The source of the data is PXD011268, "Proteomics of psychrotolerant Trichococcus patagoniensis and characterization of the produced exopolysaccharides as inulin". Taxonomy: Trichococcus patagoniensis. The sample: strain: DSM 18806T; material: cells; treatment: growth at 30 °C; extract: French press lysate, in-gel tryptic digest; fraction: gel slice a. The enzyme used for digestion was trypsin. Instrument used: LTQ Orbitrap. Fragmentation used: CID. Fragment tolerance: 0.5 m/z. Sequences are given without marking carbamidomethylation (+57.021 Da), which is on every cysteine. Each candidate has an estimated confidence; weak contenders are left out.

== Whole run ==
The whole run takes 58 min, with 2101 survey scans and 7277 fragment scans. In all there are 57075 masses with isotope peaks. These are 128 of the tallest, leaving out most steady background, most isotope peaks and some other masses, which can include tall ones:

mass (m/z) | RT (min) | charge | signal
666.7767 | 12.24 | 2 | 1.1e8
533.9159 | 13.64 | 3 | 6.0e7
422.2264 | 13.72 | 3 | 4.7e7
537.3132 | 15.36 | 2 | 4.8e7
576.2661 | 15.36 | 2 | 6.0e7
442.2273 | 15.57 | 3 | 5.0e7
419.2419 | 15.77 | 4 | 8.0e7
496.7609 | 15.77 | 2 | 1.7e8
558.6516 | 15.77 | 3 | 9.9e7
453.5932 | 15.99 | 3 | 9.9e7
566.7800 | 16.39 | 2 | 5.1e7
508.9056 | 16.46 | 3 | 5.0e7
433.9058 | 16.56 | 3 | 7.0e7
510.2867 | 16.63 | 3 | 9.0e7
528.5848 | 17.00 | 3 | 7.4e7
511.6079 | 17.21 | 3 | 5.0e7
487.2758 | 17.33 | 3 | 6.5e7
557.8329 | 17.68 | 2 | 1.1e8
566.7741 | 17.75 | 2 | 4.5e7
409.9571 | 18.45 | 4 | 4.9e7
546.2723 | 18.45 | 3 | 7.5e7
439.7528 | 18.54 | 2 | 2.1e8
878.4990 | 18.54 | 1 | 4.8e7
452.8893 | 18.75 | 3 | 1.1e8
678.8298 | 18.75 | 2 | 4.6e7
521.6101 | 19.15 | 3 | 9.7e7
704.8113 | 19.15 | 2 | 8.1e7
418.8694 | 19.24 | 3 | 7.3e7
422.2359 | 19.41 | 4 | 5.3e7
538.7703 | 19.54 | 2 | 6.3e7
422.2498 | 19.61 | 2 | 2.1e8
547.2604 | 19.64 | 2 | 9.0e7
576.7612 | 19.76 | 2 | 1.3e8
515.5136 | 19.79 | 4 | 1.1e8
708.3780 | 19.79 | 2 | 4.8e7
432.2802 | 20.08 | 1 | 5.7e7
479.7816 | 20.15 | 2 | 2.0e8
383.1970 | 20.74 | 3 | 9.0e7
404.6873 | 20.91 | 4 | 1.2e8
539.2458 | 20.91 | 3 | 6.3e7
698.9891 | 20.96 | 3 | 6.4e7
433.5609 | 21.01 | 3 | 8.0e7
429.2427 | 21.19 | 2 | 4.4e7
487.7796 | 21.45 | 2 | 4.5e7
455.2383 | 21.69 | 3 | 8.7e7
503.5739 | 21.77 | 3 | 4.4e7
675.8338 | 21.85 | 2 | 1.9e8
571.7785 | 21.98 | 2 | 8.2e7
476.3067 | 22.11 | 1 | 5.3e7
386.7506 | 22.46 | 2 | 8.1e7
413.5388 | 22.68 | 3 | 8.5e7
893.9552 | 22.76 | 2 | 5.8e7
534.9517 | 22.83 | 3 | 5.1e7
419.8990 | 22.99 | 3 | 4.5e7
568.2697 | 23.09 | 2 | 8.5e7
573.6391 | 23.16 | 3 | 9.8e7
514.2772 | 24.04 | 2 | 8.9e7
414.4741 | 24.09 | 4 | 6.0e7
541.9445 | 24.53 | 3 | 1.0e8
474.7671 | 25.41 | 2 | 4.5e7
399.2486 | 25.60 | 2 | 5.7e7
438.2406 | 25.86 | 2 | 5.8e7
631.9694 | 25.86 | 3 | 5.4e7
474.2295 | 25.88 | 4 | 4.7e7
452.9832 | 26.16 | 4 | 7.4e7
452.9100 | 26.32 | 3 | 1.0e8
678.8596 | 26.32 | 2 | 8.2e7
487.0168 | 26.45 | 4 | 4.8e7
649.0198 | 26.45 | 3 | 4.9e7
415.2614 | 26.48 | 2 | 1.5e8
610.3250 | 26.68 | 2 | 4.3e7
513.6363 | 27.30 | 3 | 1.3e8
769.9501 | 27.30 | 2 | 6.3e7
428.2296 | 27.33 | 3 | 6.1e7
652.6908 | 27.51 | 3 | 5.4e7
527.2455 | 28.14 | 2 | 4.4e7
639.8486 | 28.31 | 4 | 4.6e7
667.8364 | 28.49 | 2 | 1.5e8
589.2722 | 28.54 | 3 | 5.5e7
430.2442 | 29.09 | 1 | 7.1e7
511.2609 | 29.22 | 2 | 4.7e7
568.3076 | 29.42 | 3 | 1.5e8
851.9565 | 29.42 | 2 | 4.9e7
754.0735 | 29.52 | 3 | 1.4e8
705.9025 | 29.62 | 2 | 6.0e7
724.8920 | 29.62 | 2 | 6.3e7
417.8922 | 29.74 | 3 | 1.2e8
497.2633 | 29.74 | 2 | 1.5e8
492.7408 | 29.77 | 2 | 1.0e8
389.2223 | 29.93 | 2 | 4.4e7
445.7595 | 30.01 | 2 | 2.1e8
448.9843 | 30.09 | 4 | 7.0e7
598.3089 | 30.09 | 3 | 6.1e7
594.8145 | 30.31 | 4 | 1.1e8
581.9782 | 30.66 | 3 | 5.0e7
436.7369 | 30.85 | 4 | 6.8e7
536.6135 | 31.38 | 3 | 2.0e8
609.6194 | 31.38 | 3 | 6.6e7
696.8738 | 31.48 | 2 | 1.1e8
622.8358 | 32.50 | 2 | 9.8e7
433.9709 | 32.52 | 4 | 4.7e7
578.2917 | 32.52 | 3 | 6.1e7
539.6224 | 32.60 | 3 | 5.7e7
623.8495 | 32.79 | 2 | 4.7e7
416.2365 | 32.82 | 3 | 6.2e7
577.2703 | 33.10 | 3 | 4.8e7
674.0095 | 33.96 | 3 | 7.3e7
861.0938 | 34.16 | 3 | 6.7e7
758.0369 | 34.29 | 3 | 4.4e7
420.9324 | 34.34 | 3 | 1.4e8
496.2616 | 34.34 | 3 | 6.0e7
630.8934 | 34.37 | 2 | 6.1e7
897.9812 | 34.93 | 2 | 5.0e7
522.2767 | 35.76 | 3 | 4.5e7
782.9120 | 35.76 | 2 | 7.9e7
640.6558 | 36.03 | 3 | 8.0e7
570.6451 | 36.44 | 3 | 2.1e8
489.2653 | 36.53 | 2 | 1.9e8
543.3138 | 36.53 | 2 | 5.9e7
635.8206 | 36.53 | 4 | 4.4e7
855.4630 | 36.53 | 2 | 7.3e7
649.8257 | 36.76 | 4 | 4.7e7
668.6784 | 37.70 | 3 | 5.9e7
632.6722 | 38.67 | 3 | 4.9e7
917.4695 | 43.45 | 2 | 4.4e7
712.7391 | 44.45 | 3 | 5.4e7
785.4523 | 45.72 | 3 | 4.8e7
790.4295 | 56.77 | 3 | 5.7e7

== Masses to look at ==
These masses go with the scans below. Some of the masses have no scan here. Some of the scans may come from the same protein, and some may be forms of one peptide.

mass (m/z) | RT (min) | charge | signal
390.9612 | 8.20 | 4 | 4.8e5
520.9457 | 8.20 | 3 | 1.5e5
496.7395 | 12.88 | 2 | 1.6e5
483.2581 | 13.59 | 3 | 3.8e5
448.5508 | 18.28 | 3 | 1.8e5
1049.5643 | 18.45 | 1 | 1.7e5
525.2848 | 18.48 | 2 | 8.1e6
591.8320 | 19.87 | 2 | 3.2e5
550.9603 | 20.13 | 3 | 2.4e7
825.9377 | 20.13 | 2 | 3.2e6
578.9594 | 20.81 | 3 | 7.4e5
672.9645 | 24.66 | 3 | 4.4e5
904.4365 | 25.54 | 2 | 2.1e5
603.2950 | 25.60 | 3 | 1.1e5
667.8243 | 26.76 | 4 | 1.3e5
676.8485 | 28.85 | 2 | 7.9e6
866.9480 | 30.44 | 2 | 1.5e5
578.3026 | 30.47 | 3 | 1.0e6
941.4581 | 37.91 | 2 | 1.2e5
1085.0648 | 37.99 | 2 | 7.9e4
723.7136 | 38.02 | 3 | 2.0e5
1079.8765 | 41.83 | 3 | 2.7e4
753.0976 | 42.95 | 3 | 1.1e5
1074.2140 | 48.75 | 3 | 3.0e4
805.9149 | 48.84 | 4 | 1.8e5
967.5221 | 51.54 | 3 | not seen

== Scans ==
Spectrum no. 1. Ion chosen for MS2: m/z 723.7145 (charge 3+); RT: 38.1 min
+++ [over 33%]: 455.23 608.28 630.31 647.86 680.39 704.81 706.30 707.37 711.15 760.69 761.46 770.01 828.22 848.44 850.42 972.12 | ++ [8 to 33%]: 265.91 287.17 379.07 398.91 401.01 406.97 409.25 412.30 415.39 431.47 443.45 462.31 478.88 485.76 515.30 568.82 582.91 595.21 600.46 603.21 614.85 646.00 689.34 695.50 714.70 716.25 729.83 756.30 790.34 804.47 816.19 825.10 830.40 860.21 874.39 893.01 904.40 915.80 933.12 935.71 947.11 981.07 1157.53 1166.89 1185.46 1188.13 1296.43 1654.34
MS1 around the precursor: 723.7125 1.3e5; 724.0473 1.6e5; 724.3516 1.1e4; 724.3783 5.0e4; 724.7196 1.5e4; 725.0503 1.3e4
Likeliest peptide: ILSGVIQPTTGDIIMDPNER
Match probability: 0.90
Assigned peaks:
| m/z | ion |
|---|---|
| 401.01 | y3-NH3 |
| 515.30 | y4 |
| 582.91 | b12-H2O(2+) |
| 630.31 | y5 |
| 704.81 | b14(2+) |
| 711.15 | b7 |
| 729.83 | y13(2+) |
| 761.46 | y6 or b15-H2O(2+) |
| 790.34 | b8-H2O |
| 828.22 | b16(2+) |
| 850.42 | y15(2+) |
| 874.39 | y7 |
| 972.12 | y18(2+) |

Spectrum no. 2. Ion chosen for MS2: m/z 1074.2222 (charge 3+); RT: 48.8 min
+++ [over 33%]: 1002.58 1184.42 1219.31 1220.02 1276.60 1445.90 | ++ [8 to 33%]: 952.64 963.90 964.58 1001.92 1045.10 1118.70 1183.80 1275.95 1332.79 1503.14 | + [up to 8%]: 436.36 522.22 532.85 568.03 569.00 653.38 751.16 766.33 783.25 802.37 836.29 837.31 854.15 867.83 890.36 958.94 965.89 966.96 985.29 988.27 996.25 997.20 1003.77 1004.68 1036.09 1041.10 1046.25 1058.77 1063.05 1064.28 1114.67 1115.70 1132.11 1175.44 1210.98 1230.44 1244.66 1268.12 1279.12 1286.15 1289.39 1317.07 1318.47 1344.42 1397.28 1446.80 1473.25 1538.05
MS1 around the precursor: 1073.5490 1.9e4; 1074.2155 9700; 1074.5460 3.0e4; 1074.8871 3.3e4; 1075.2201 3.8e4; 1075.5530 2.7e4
Likeliest peptide: DTNPELLAMFNAGLANLKENGKYQAIQEK
Match probability: 0.99
Assigned peaks:
| m/z | ion |
|---|---|
| 766.33 | b7-NH3 |
| 783.25 | b7 |
| 952.64 | y17(2+) |
| 964.58 | y26(3+) |
| 988.27 | y18(2+) |
| 1002.58 | y27(3+) |
| 1045.10 | y19(2+) |
| 1118.70 | y20(2+) |
| 1184.42 | y21(2+) |
| 1220.02 | y22(2+) |
| 1276.60 | y23(2+) |
| 1332.79 | y24(2+) |
| 1397.28 | y25(2+) |
| 1445.90 | y26(2+) |
| 1473.25 | b27(2+) |
| 1503.14 | y27(2+) |
| 1538.05 | b28(2+) |

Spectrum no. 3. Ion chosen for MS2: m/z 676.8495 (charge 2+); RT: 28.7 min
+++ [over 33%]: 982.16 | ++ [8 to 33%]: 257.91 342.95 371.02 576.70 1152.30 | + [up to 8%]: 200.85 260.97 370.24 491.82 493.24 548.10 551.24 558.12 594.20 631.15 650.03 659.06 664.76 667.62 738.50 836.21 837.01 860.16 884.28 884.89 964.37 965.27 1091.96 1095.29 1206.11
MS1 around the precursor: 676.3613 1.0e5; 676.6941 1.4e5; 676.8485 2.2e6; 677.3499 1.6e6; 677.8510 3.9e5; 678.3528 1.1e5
Likeliest peptide: SLGLPYQTTMNK
Match probability: 0.99
Assigned peaks:
| m/z | ion |
|---|---|
| 200.85 | b2 |
| 257.91 | b3 |
| 260.97 | y2 |
| 342.95 | a4 |
| 371.02 | b4 |
| 491.82 | y8(2+) |
| 548.10 | y9(2+) |
| 576.70 | y10(2+) |
| 631.15 | b6 |
| 982.16 | y8 |
| 1152.30 | y10 |

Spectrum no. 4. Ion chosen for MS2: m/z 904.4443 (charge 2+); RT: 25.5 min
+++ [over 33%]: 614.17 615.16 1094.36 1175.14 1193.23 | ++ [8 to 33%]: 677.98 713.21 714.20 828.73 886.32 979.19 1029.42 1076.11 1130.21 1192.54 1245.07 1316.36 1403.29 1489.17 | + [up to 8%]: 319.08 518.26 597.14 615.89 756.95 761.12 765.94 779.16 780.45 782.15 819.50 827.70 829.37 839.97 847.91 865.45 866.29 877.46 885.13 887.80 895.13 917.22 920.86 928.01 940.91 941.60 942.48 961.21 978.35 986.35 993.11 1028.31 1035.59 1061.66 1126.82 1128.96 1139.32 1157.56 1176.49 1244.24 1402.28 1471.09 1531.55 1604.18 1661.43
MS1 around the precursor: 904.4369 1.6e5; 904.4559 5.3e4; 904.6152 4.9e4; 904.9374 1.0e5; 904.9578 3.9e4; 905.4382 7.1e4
Likeliest peptide: YLGASADTSLDVPAQN(+0.98)GK
Match probability: 0.90
Assigned peaks:
| m/z | ion |
|---|---|
| 319.08 | y3 |
| 597.14 | y6-H2O |
| 614.17 | y12-H2O(2+) |
| 615.16 | y6 |
| 677.98 | b7 |
| 714.20 | y7 |
| 761.12 | b8-H2O |
| 779.16 | b8 |
| 866.29 | b9 |
| 961.21 | b10-H2O |
| 979.19 | b10 |
| 1029.42 | y10 |
| 1076.11 | b11-H2O |
| 1094.36 | b11 |
| 1130.21 | y11 |
| 1175.14 | b12-H2O |
| 1193.23 | b12 |
| 1316.36 | y13 |
| 1403.29 | y14 |
| 1531.55 | y16 |
| 1661.43 | b17 |

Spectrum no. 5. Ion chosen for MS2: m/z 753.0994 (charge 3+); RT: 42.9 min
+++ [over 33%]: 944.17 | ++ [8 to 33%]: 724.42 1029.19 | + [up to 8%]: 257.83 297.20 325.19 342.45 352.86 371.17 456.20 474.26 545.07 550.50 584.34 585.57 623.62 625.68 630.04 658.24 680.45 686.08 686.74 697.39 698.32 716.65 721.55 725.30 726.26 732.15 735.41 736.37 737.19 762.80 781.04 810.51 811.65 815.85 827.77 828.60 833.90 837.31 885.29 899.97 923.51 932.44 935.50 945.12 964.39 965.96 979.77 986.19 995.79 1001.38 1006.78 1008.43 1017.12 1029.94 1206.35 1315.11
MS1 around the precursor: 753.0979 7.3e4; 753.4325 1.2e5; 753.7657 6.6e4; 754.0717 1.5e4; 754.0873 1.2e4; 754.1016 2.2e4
Likeliest peptide: SLGLPYQTTMNKIILPQAIR
Match probability: 0.90
Assigned peaks:
| m/z | ion |
|---|---|
| 584.34 | y5 |
| 724.42 | b13(2+) or y19(3+) |
| 810.51 | y7 |
| 811.65 | y7+i |
| 828.60 | b15-H2O(2+) |
| 837.31 | b15(2+) |
| 944.17 | y16(2+) |
| 1029.19 | y18(2+) |

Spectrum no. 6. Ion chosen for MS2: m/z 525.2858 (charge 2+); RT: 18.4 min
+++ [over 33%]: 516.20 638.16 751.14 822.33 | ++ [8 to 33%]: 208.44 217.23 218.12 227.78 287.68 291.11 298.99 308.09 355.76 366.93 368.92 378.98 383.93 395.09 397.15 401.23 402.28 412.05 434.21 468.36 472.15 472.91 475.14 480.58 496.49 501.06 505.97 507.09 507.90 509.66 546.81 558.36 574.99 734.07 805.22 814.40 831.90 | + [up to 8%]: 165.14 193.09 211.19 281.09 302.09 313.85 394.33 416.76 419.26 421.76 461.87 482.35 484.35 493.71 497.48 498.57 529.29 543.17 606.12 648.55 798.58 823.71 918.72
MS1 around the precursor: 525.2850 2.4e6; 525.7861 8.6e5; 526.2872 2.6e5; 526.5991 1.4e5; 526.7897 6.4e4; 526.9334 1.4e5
Likeliest peptide: INALYKEQA
Match probability: 0.99
Assigned peaks:
| m/z | ion |
|---|---|
| 218.12 | y2 |
| 227.78 | b2 |
| 281.09 | b3-H2O |
| 298.99 | b3 |
| 395.09 | b4-NH3 |
| 412.05 | b4 |
| 475.14 | y4 |
| 516.20 | precursor-H2O(2+) |
| 574.99 | b5 |
| 638.16 | y5 |
| 751.14 | y6 |
| 805.22 | y7-NH3 |
| 814.40 | b7-H2O |
| 822.33 | y7 |

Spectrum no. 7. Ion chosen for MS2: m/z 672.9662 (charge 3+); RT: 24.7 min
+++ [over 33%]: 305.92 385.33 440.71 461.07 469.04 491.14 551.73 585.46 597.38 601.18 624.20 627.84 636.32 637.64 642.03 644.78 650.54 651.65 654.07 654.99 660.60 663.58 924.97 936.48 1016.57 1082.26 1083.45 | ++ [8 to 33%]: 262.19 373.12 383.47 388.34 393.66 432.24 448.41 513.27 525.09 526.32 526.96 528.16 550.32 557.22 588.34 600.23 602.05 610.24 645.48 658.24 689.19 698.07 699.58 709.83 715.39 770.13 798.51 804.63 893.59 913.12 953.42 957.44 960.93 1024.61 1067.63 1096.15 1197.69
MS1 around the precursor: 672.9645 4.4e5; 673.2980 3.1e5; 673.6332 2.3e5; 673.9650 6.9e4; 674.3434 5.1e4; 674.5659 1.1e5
Likeliest peptide: unidentified

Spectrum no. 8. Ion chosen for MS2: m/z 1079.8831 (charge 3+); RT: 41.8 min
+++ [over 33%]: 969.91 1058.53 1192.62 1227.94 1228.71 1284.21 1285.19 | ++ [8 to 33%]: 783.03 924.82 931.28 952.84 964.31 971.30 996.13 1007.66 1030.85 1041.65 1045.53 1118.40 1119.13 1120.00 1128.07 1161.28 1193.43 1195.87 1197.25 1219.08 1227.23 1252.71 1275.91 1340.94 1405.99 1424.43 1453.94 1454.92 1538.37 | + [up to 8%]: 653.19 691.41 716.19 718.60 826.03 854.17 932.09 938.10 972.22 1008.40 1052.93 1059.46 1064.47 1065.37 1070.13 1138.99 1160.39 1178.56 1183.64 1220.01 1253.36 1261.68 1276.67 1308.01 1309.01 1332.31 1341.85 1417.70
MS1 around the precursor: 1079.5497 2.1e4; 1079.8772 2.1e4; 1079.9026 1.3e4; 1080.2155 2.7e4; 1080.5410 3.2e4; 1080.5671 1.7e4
Likeliest peptide: DTNPELLAM(+15.99)FNAGLANLKEN(+0.98)GKYQAIQEK
Match probability: 0.40
Alternatives: DTNPELLAM(+15.99)FNAGLAN(+0.98)LKENGKYQAIQEK - 0.40; DTNPELLAM(+15.99)FN(+0.98)AGLANLKENGKYQAIQEK - 0.10
Assigned peaks under the best match:
| m/z | ion |
|---|---|
| 653.19 | b6-NH3 |
| 716.19 | y6 |
| 924.82 | y16(2+) |
| 952.84 | y17(2+) |
| 969.91 | y26(3+) |
| 1007.66 | y8 |
| 1041.65 | y28(3+) |
| 1045.53 | y19(2+) |
| 1064.47 | y9 |
| 1065.37 | y9+i |
| 1119.13 | y20(2+) |
| 1183.64 | y21-H2O(2+) |
| 1192.62 | y21(2+) |
| 1219.08 | y22-H2O(2+) |
| 1227.94 | y22(2+) |
| 1252.71 | b23-H2O(2+) |
| 1261.68 | b23(2+) |
| 1332.31 | y24-H2O(2+) |
| 1405.99 | y25(2+) |
| 1417.70 | b26(2+) |

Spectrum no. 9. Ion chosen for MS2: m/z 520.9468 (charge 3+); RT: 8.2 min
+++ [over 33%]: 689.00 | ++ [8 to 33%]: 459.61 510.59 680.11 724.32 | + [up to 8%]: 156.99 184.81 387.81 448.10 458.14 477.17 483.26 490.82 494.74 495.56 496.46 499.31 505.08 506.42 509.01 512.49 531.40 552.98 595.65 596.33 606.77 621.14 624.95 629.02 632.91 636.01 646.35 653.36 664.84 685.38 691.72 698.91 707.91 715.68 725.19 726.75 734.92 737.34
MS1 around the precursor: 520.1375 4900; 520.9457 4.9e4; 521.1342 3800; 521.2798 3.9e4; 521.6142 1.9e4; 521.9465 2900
Likeliest peptide: LAADSNSKKEEQIK
Match probability: 0.99
Assigned peaks:
| m/z | ion |
|---|---|
| 184.81 | b2 |
| 459.61 | y12(3+) |
| 483.26 | y13(3+) |
| 595.65 | y10(2+) |
| 629.02 | y5-NH3 |
| 653.36 | y11(2+) |
| 680.11 | y12-NH3(2+) or y12-H2O(2+) |
| 689.00 | y12(2+) |
| 724.32 | y13(2+) |

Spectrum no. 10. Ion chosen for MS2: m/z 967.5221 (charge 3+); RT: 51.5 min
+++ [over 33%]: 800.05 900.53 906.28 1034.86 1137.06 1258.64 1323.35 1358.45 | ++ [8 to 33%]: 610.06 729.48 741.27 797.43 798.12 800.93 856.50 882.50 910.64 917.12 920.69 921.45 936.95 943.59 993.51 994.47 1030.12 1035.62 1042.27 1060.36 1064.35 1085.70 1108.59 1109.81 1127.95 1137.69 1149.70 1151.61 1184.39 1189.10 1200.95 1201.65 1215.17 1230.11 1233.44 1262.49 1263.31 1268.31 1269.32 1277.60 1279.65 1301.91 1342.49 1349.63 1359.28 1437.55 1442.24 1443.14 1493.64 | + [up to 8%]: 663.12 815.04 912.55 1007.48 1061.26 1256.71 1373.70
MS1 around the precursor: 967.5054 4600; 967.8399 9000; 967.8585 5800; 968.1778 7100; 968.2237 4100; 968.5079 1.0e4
Likeliest peptide: AIAEDQGFEVEIRPLGFNAALQALEAK
Match probability: 0.90
Assigned peaks:
| m/z | ion |
|---|---|
| 800.05 | y15(2+) |
| 856.50 | y16(2+) |
| 906.28 | y25(3+) |
| 936.95 | b17(2+) |
| 994.47 | b18(2+) |
| 1034.86 | y19(2+) |
| 1060.36 | b10 |
| 1061.26 | b10+i |
| 1108.59 | y20(2+) |
| 1137.06 | y21(2+) |
| 1258.64 | y23(2+) |
| 1277.60 | b24(2+) |
| 1323.35 | y24(2+) |
| 1342.49 | b25(2+) |
| 1358.45 | y25(2+) |

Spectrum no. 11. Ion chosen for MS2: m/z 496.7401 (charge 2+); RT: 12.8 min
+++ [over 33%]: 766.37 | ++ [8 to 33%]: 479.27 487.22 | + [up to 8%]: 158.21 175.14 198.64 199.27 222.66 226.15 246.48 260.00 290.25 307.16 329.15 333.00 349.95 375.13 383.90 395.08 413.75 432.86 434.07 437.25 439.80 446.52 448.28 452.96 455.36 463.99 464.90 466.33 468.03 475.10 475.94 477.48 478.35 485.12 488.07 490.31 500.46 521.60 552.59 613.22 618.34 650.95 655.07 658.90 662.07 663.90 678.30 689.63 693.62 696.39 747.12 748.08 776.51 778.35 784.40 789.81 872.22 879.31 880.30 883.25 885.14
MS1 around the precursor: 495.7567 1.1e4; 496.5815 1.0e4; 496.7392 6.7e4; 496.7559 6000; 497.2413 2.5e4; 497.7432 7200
Likeliest peptide: LIDEM(+15.99)EAR
Match probability: 0.99
Assigned peaks:
| m/z | ion |
|---|---|
| 175.14 | y1 |
| 375.13 | y3 |
| 618.34 | b5 |
| 747.12 | b6 |
| 766.37 | y6 |
| 879.31 | y7 |
| 880.30 | y7+i |

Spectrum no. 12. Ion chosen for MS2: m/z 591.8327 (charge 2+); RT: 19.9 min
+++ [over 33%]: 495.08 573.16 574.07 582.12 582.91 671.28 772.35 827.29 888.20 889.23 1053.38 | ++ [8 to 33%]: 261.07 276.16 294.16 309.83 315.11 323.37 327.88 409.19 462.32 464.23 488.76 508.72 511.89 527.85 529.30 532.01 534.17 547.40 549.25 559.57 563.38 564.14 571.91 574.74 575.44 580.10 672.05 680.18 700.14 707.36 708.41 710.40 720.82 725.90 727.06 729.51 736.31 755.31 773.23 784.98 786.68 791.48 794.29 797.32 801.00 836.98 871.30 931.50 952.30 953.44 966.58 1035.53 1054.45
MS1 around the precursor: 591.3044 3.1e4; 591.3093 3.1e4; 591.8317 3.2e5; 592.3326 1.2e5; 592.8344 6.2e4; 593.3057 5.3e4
Likeliest peptide: AGNIGVPASAVAR
Match probability: 0.90
Assigned peaks:
| m/z | ion |
|---|---|
| 511.89 | b6 |
| 527.85 | y11(2+) |
| 582.91 | precursor-H2O(2+) |
| 671.28 | y7 |
| 680.18 | b8 |
| 827.29 | y9 |

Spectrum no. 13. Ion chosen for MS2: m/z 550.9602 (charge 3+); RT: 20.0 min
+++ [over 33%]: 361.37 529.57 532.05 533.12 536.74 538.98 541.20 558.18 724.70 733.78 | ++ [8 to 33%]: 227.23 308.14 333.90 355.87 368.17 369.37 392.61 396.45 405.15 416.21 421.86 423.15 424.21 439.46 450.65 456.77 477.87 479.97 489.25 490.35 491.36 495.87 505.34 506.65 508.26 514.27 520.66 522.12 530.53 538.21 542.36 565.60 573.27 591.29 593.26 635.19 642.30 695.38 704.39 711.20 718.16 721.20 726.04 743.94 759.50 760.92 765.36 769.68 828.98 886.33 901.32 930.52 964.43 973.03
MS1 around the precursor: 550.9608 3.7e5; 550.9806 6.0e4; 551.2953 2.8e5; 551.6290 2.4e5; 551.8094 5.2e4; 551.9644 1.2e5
Likeliest peptide: LATDKEAGGSYGIAVAK
Match probability: 0.85
Assigned peaks:
| m/z | ion |
|---|---|
| 361.37 | y7(2+) |
| 558.18 | y6 |
| 711.20 | b7-H2O |
| 721.20 | y7 |
| 733.78 | y15(2+) |

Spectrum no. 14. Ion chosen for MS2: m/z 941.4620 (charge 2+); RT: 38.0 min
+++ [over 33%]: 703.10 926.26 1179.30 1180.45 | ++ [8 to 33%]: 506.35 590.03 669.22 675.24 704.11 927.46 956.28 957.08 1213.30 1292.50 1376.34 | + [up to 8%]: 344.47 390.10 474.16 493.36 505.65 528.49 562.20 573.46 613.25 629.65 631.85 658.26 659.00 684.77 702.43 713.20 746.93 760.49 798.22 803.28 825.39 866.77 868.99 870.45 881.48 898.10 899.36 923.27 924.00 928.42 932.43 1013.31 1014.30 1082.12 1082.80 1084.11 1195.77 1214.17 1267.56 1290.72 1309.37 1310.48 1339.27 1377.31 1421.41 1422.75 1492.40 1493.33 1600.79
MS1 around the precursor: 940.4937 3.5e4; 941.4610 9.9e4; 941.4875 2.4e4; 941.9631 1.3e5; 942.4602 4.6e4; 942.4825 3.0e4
Likeliest peptide: none found

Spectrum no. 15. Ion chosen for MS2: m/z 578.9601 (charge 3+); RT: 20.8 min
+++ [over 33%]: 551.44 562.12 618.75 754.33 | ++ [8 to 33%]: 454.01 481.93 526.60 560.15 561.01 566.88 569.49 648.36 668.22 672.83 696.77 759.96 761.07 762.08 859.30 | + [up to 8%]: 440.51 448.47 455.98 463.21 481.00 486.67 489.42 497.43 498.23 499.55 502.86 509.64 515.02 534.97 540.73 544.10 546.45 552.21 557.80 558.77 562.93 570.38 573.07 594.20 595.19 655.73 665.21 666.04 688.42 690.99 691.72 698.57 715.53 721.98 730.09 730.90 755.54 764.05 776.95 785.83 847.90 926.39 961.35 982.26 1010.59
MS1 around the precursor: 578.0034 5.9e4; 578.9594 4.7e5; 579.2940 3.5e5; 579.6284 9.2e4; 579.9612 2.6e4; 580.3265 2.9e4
Likeliest peptide: QVDGVIAGM(+15.99)SITDERK
Match probability: 0.99
Assigned peaks:
| m/z | ion |
|---|---|
| 526.60 | y9(2+) |
| 562.12 | y10(2+) |
| 618.75 | y11(2+) |
| 648.36 | y5 |
| 668.22 | y12(2+) |
| 696.77 | y13(2+) |
| 754.33 | y14(2+) |

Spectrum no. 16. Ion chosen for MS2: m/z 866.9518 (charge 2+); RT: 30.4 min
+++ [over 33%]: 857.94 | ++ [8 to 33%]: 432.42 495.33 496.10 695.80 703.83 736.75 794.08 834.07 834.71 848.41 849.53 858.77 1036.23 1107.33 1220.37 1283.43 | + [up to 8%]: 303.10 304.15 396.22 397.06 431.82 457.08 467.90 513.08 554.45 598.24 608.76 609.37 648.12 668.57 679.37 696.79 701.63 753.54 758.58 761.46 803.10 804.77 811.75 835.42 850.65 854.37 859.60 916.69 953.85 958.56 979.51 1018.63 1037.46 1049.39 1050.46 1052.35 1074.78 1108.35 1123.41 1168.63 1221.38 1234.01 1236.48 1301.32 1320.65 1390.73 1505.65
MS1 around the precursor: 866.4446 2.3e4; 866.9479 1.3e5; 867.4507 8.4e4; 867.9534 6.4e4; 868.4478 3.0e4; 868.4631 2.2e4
Likeliest peptide: QVDAVIAGMSITDERK
Match probability: 0.99
Assigned peaks:
| m/z | ion |
|---|---|
| 303.10 | y2 |
| 396.22 | b4-H2O |
| 397.06 | b4-NH3 |
| 495.33 | b5-H2O |
| 496.10 | b5-NH3 |
| 513.08 | b5 |
| 598.24 | a6 |
| 609.37 | b6-NH3 |
| 648.12 | y5 |
| 679.37 | b7-H2O |
| 695.80 | y13(2+) |
| 761.46 | y6 |
| 794.08 | b15(2+) or y15-H2O(2+) |
| 848.41 | y7 |
| 849.53 | y7+i |
| 857.94 | precursor-H2O(2+) |
| 979.51 | y8 |
| 1036.23 | y9 |
| 1107.33 | y10 |
| 1108.35 | y10+i |
| 1220.37 | y11 |
| 1221.38 | y11+i |
| 1283.43 | b13-H2O |
| 1390.73 | y13 |
| 1505.65 | y14 |

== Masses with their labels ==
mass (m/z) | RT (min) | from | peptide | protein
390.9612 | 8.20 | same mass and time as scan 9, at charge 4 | LAADSNSKKEEQIK | ATPase subunit of ABC transporter with duplicated ATPase domains (A0A2T5IBQ4)
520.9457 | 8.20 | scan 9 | LAADSNSKKEEQIK | ATPase subunit of ABC transporter with duplicated ATPase domains (A0A2T5IBQ4)
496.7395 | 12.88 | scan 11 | LIDEM(+15.99)EAR | DNA translocase FtsK (A0A2T5ILK2)
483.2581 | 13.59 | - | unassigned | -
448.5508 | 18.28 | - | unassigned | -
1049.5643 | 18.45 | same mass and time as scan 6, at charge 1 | INALYKEQA | ATPase subunit of ABC transporter with duplicated ATPase domains (A0A2T5IBQ4)
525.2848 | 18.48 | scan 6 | INALYKEQA | ATPase subunit of ABC transporter with duplicated ATPase domains (A0A2T5IBQ4)
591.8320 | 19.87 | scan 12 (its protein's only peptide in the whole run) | AGNIGVPASAVAR | murD (rests on one peptide)
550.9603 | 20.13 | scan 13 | LATDKEAGGSYGIAVAK | Amino acid ABC transporter substrate-binding protein (PAAT family) /amino acid ABC transporter membrane protein (PAAT family) (A0A2T5IBW2)
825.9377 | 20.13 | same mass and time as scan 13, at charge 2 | LATDKEAGGSYGIAVAK | Amino acid ABC transporter substrate-binding protein (PAAT family) /amino acid ABC transporter membrane protein (PAAT family) (A0A2T5IBW2)
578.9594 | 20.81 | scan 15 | QVDGVIAGM(+15.99)SITDERK | Amino acid ABC transporter substrate-binding protein (PAAT family) /amino acid ABC transporter membrane protein (PAAT family) (A0A2T5IBW2)
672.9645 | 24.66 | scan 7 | unassigned | -
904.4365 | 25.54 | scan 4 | YLGASADTSLDVPAQN(+0.98)GK | Amino acid ABC transporter substrate-binding protein (PAAT family) /amino acid ABC transporter membrane protein (PAAT family) (A0A2T5IBW2)
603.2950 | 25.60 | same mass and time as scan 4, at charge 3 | YLGASADTSLDVPAQN(+0.98)GK | Amino acid ABC transporter substrate-binding protein (PAAT family) /amino acid ABC transporter membrane protein (PAAT family) (A0A2T5IBW2)
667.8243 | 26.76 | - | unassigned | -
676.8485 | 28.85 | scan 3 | SLGLPYQTTMNK | Amino acid ABC transporter substrate-binding protein (PAAT family) /amino acid ABC transporter membrane protein (PAAT family) (A0A2T5IBW2)
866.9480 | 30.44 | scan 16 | QVDAVIAGMSITDERK | Amino acid ABC transporter substrate-binding protein (PAAT family) /amino acid ABC transporter membrane protein (PAAT family) (A0A2T5IBW2)
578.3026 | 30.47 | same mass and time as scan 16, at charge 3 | QVDAVIAGMSITDERK | Amino acid ABC transporter substrate-binding protein (PAAT family) /amino acid ABC transporter membrane protein (PAAT family) (A0A2T5IBW2)
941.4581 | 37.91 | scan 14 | unassigned | -
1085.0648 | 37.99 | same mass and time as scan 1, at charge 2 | ILSGVIQPTTGDIIMDPNER | ATPase subunit of ABC transporter with duplicated ATPase domains (A0A2T5IBQ4)
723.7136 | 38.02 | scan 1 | ILSGVIQPTTGDIIMDPNER | ATPase subunit of ABC transporter with duplicated ATPase domains (A0A2T5IBQ4)
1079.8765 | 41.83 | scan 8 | DTNPELLAM(+15.99)FNAGLANLKEN(+0.98)GKYQAIQEK (site uncertain) | Amino acid ABC transporter substrate-binding protein (PAAT family) /amino acid ABC transporter membrane protein (PAAT family) (A0A2T5IBW2)
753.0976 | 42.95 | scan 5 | SLGLPYQTTMNKIILPQAIR | Amino acid ABC transporter substrate-binding protein (PAAT family) /amino acid ABC transporter membrane protein (PAAT family) (A0A2T5IBW2)
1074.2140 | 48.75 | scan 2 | DTNPELLAMFNAGLANLKENGKYQAIQEK | Amino acid ABC transporter substrate-binding protein (PAAT family) /amino acid ABC transporter membrane protein (PAAT family) (A0A2T5IBW2)
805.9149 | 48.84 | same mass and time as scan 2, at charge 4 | DTNPELLAMFNAGLANLKENGKYQAIQEK | Amino acid ABC transporter substrate-binding protein (PAAT family) /amino acid ABC transporter membrane protein (PAAT family) (A0A2T5IBW2)
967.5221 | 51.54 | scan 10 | AIAEDQGFEVEIRPLGFNAALQALEAK | Amino acid ABC transporter substrate-binding protein (PAAT family) /amino acid ABC transporter membrane protein (PAAT family) (A0A2T5IBW2)

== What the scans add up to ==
- Scans 1, 6 and 9: 3 peptides of ATPase subunit of ABC transporter with duplicated ATPase domains (C8U37_1239, A0A2T5IBQ4). These scans cover residues 46-65, 250-263 and 536-544 of its 544 residues.
- Scans 2, 3, 4, 5, 8, 10, 13, 15 and 16: 8 peptides of Amino acid ABC transporter substrate-binding protein (PAAT family) /amino acid ABC transporter membrane protein (PAAT family) (C8U37_12315, A0A2T5IBW2). These scans cover residues 68-110, 226-272, 331-346, 445-461 and 624-643 of its 717 residues.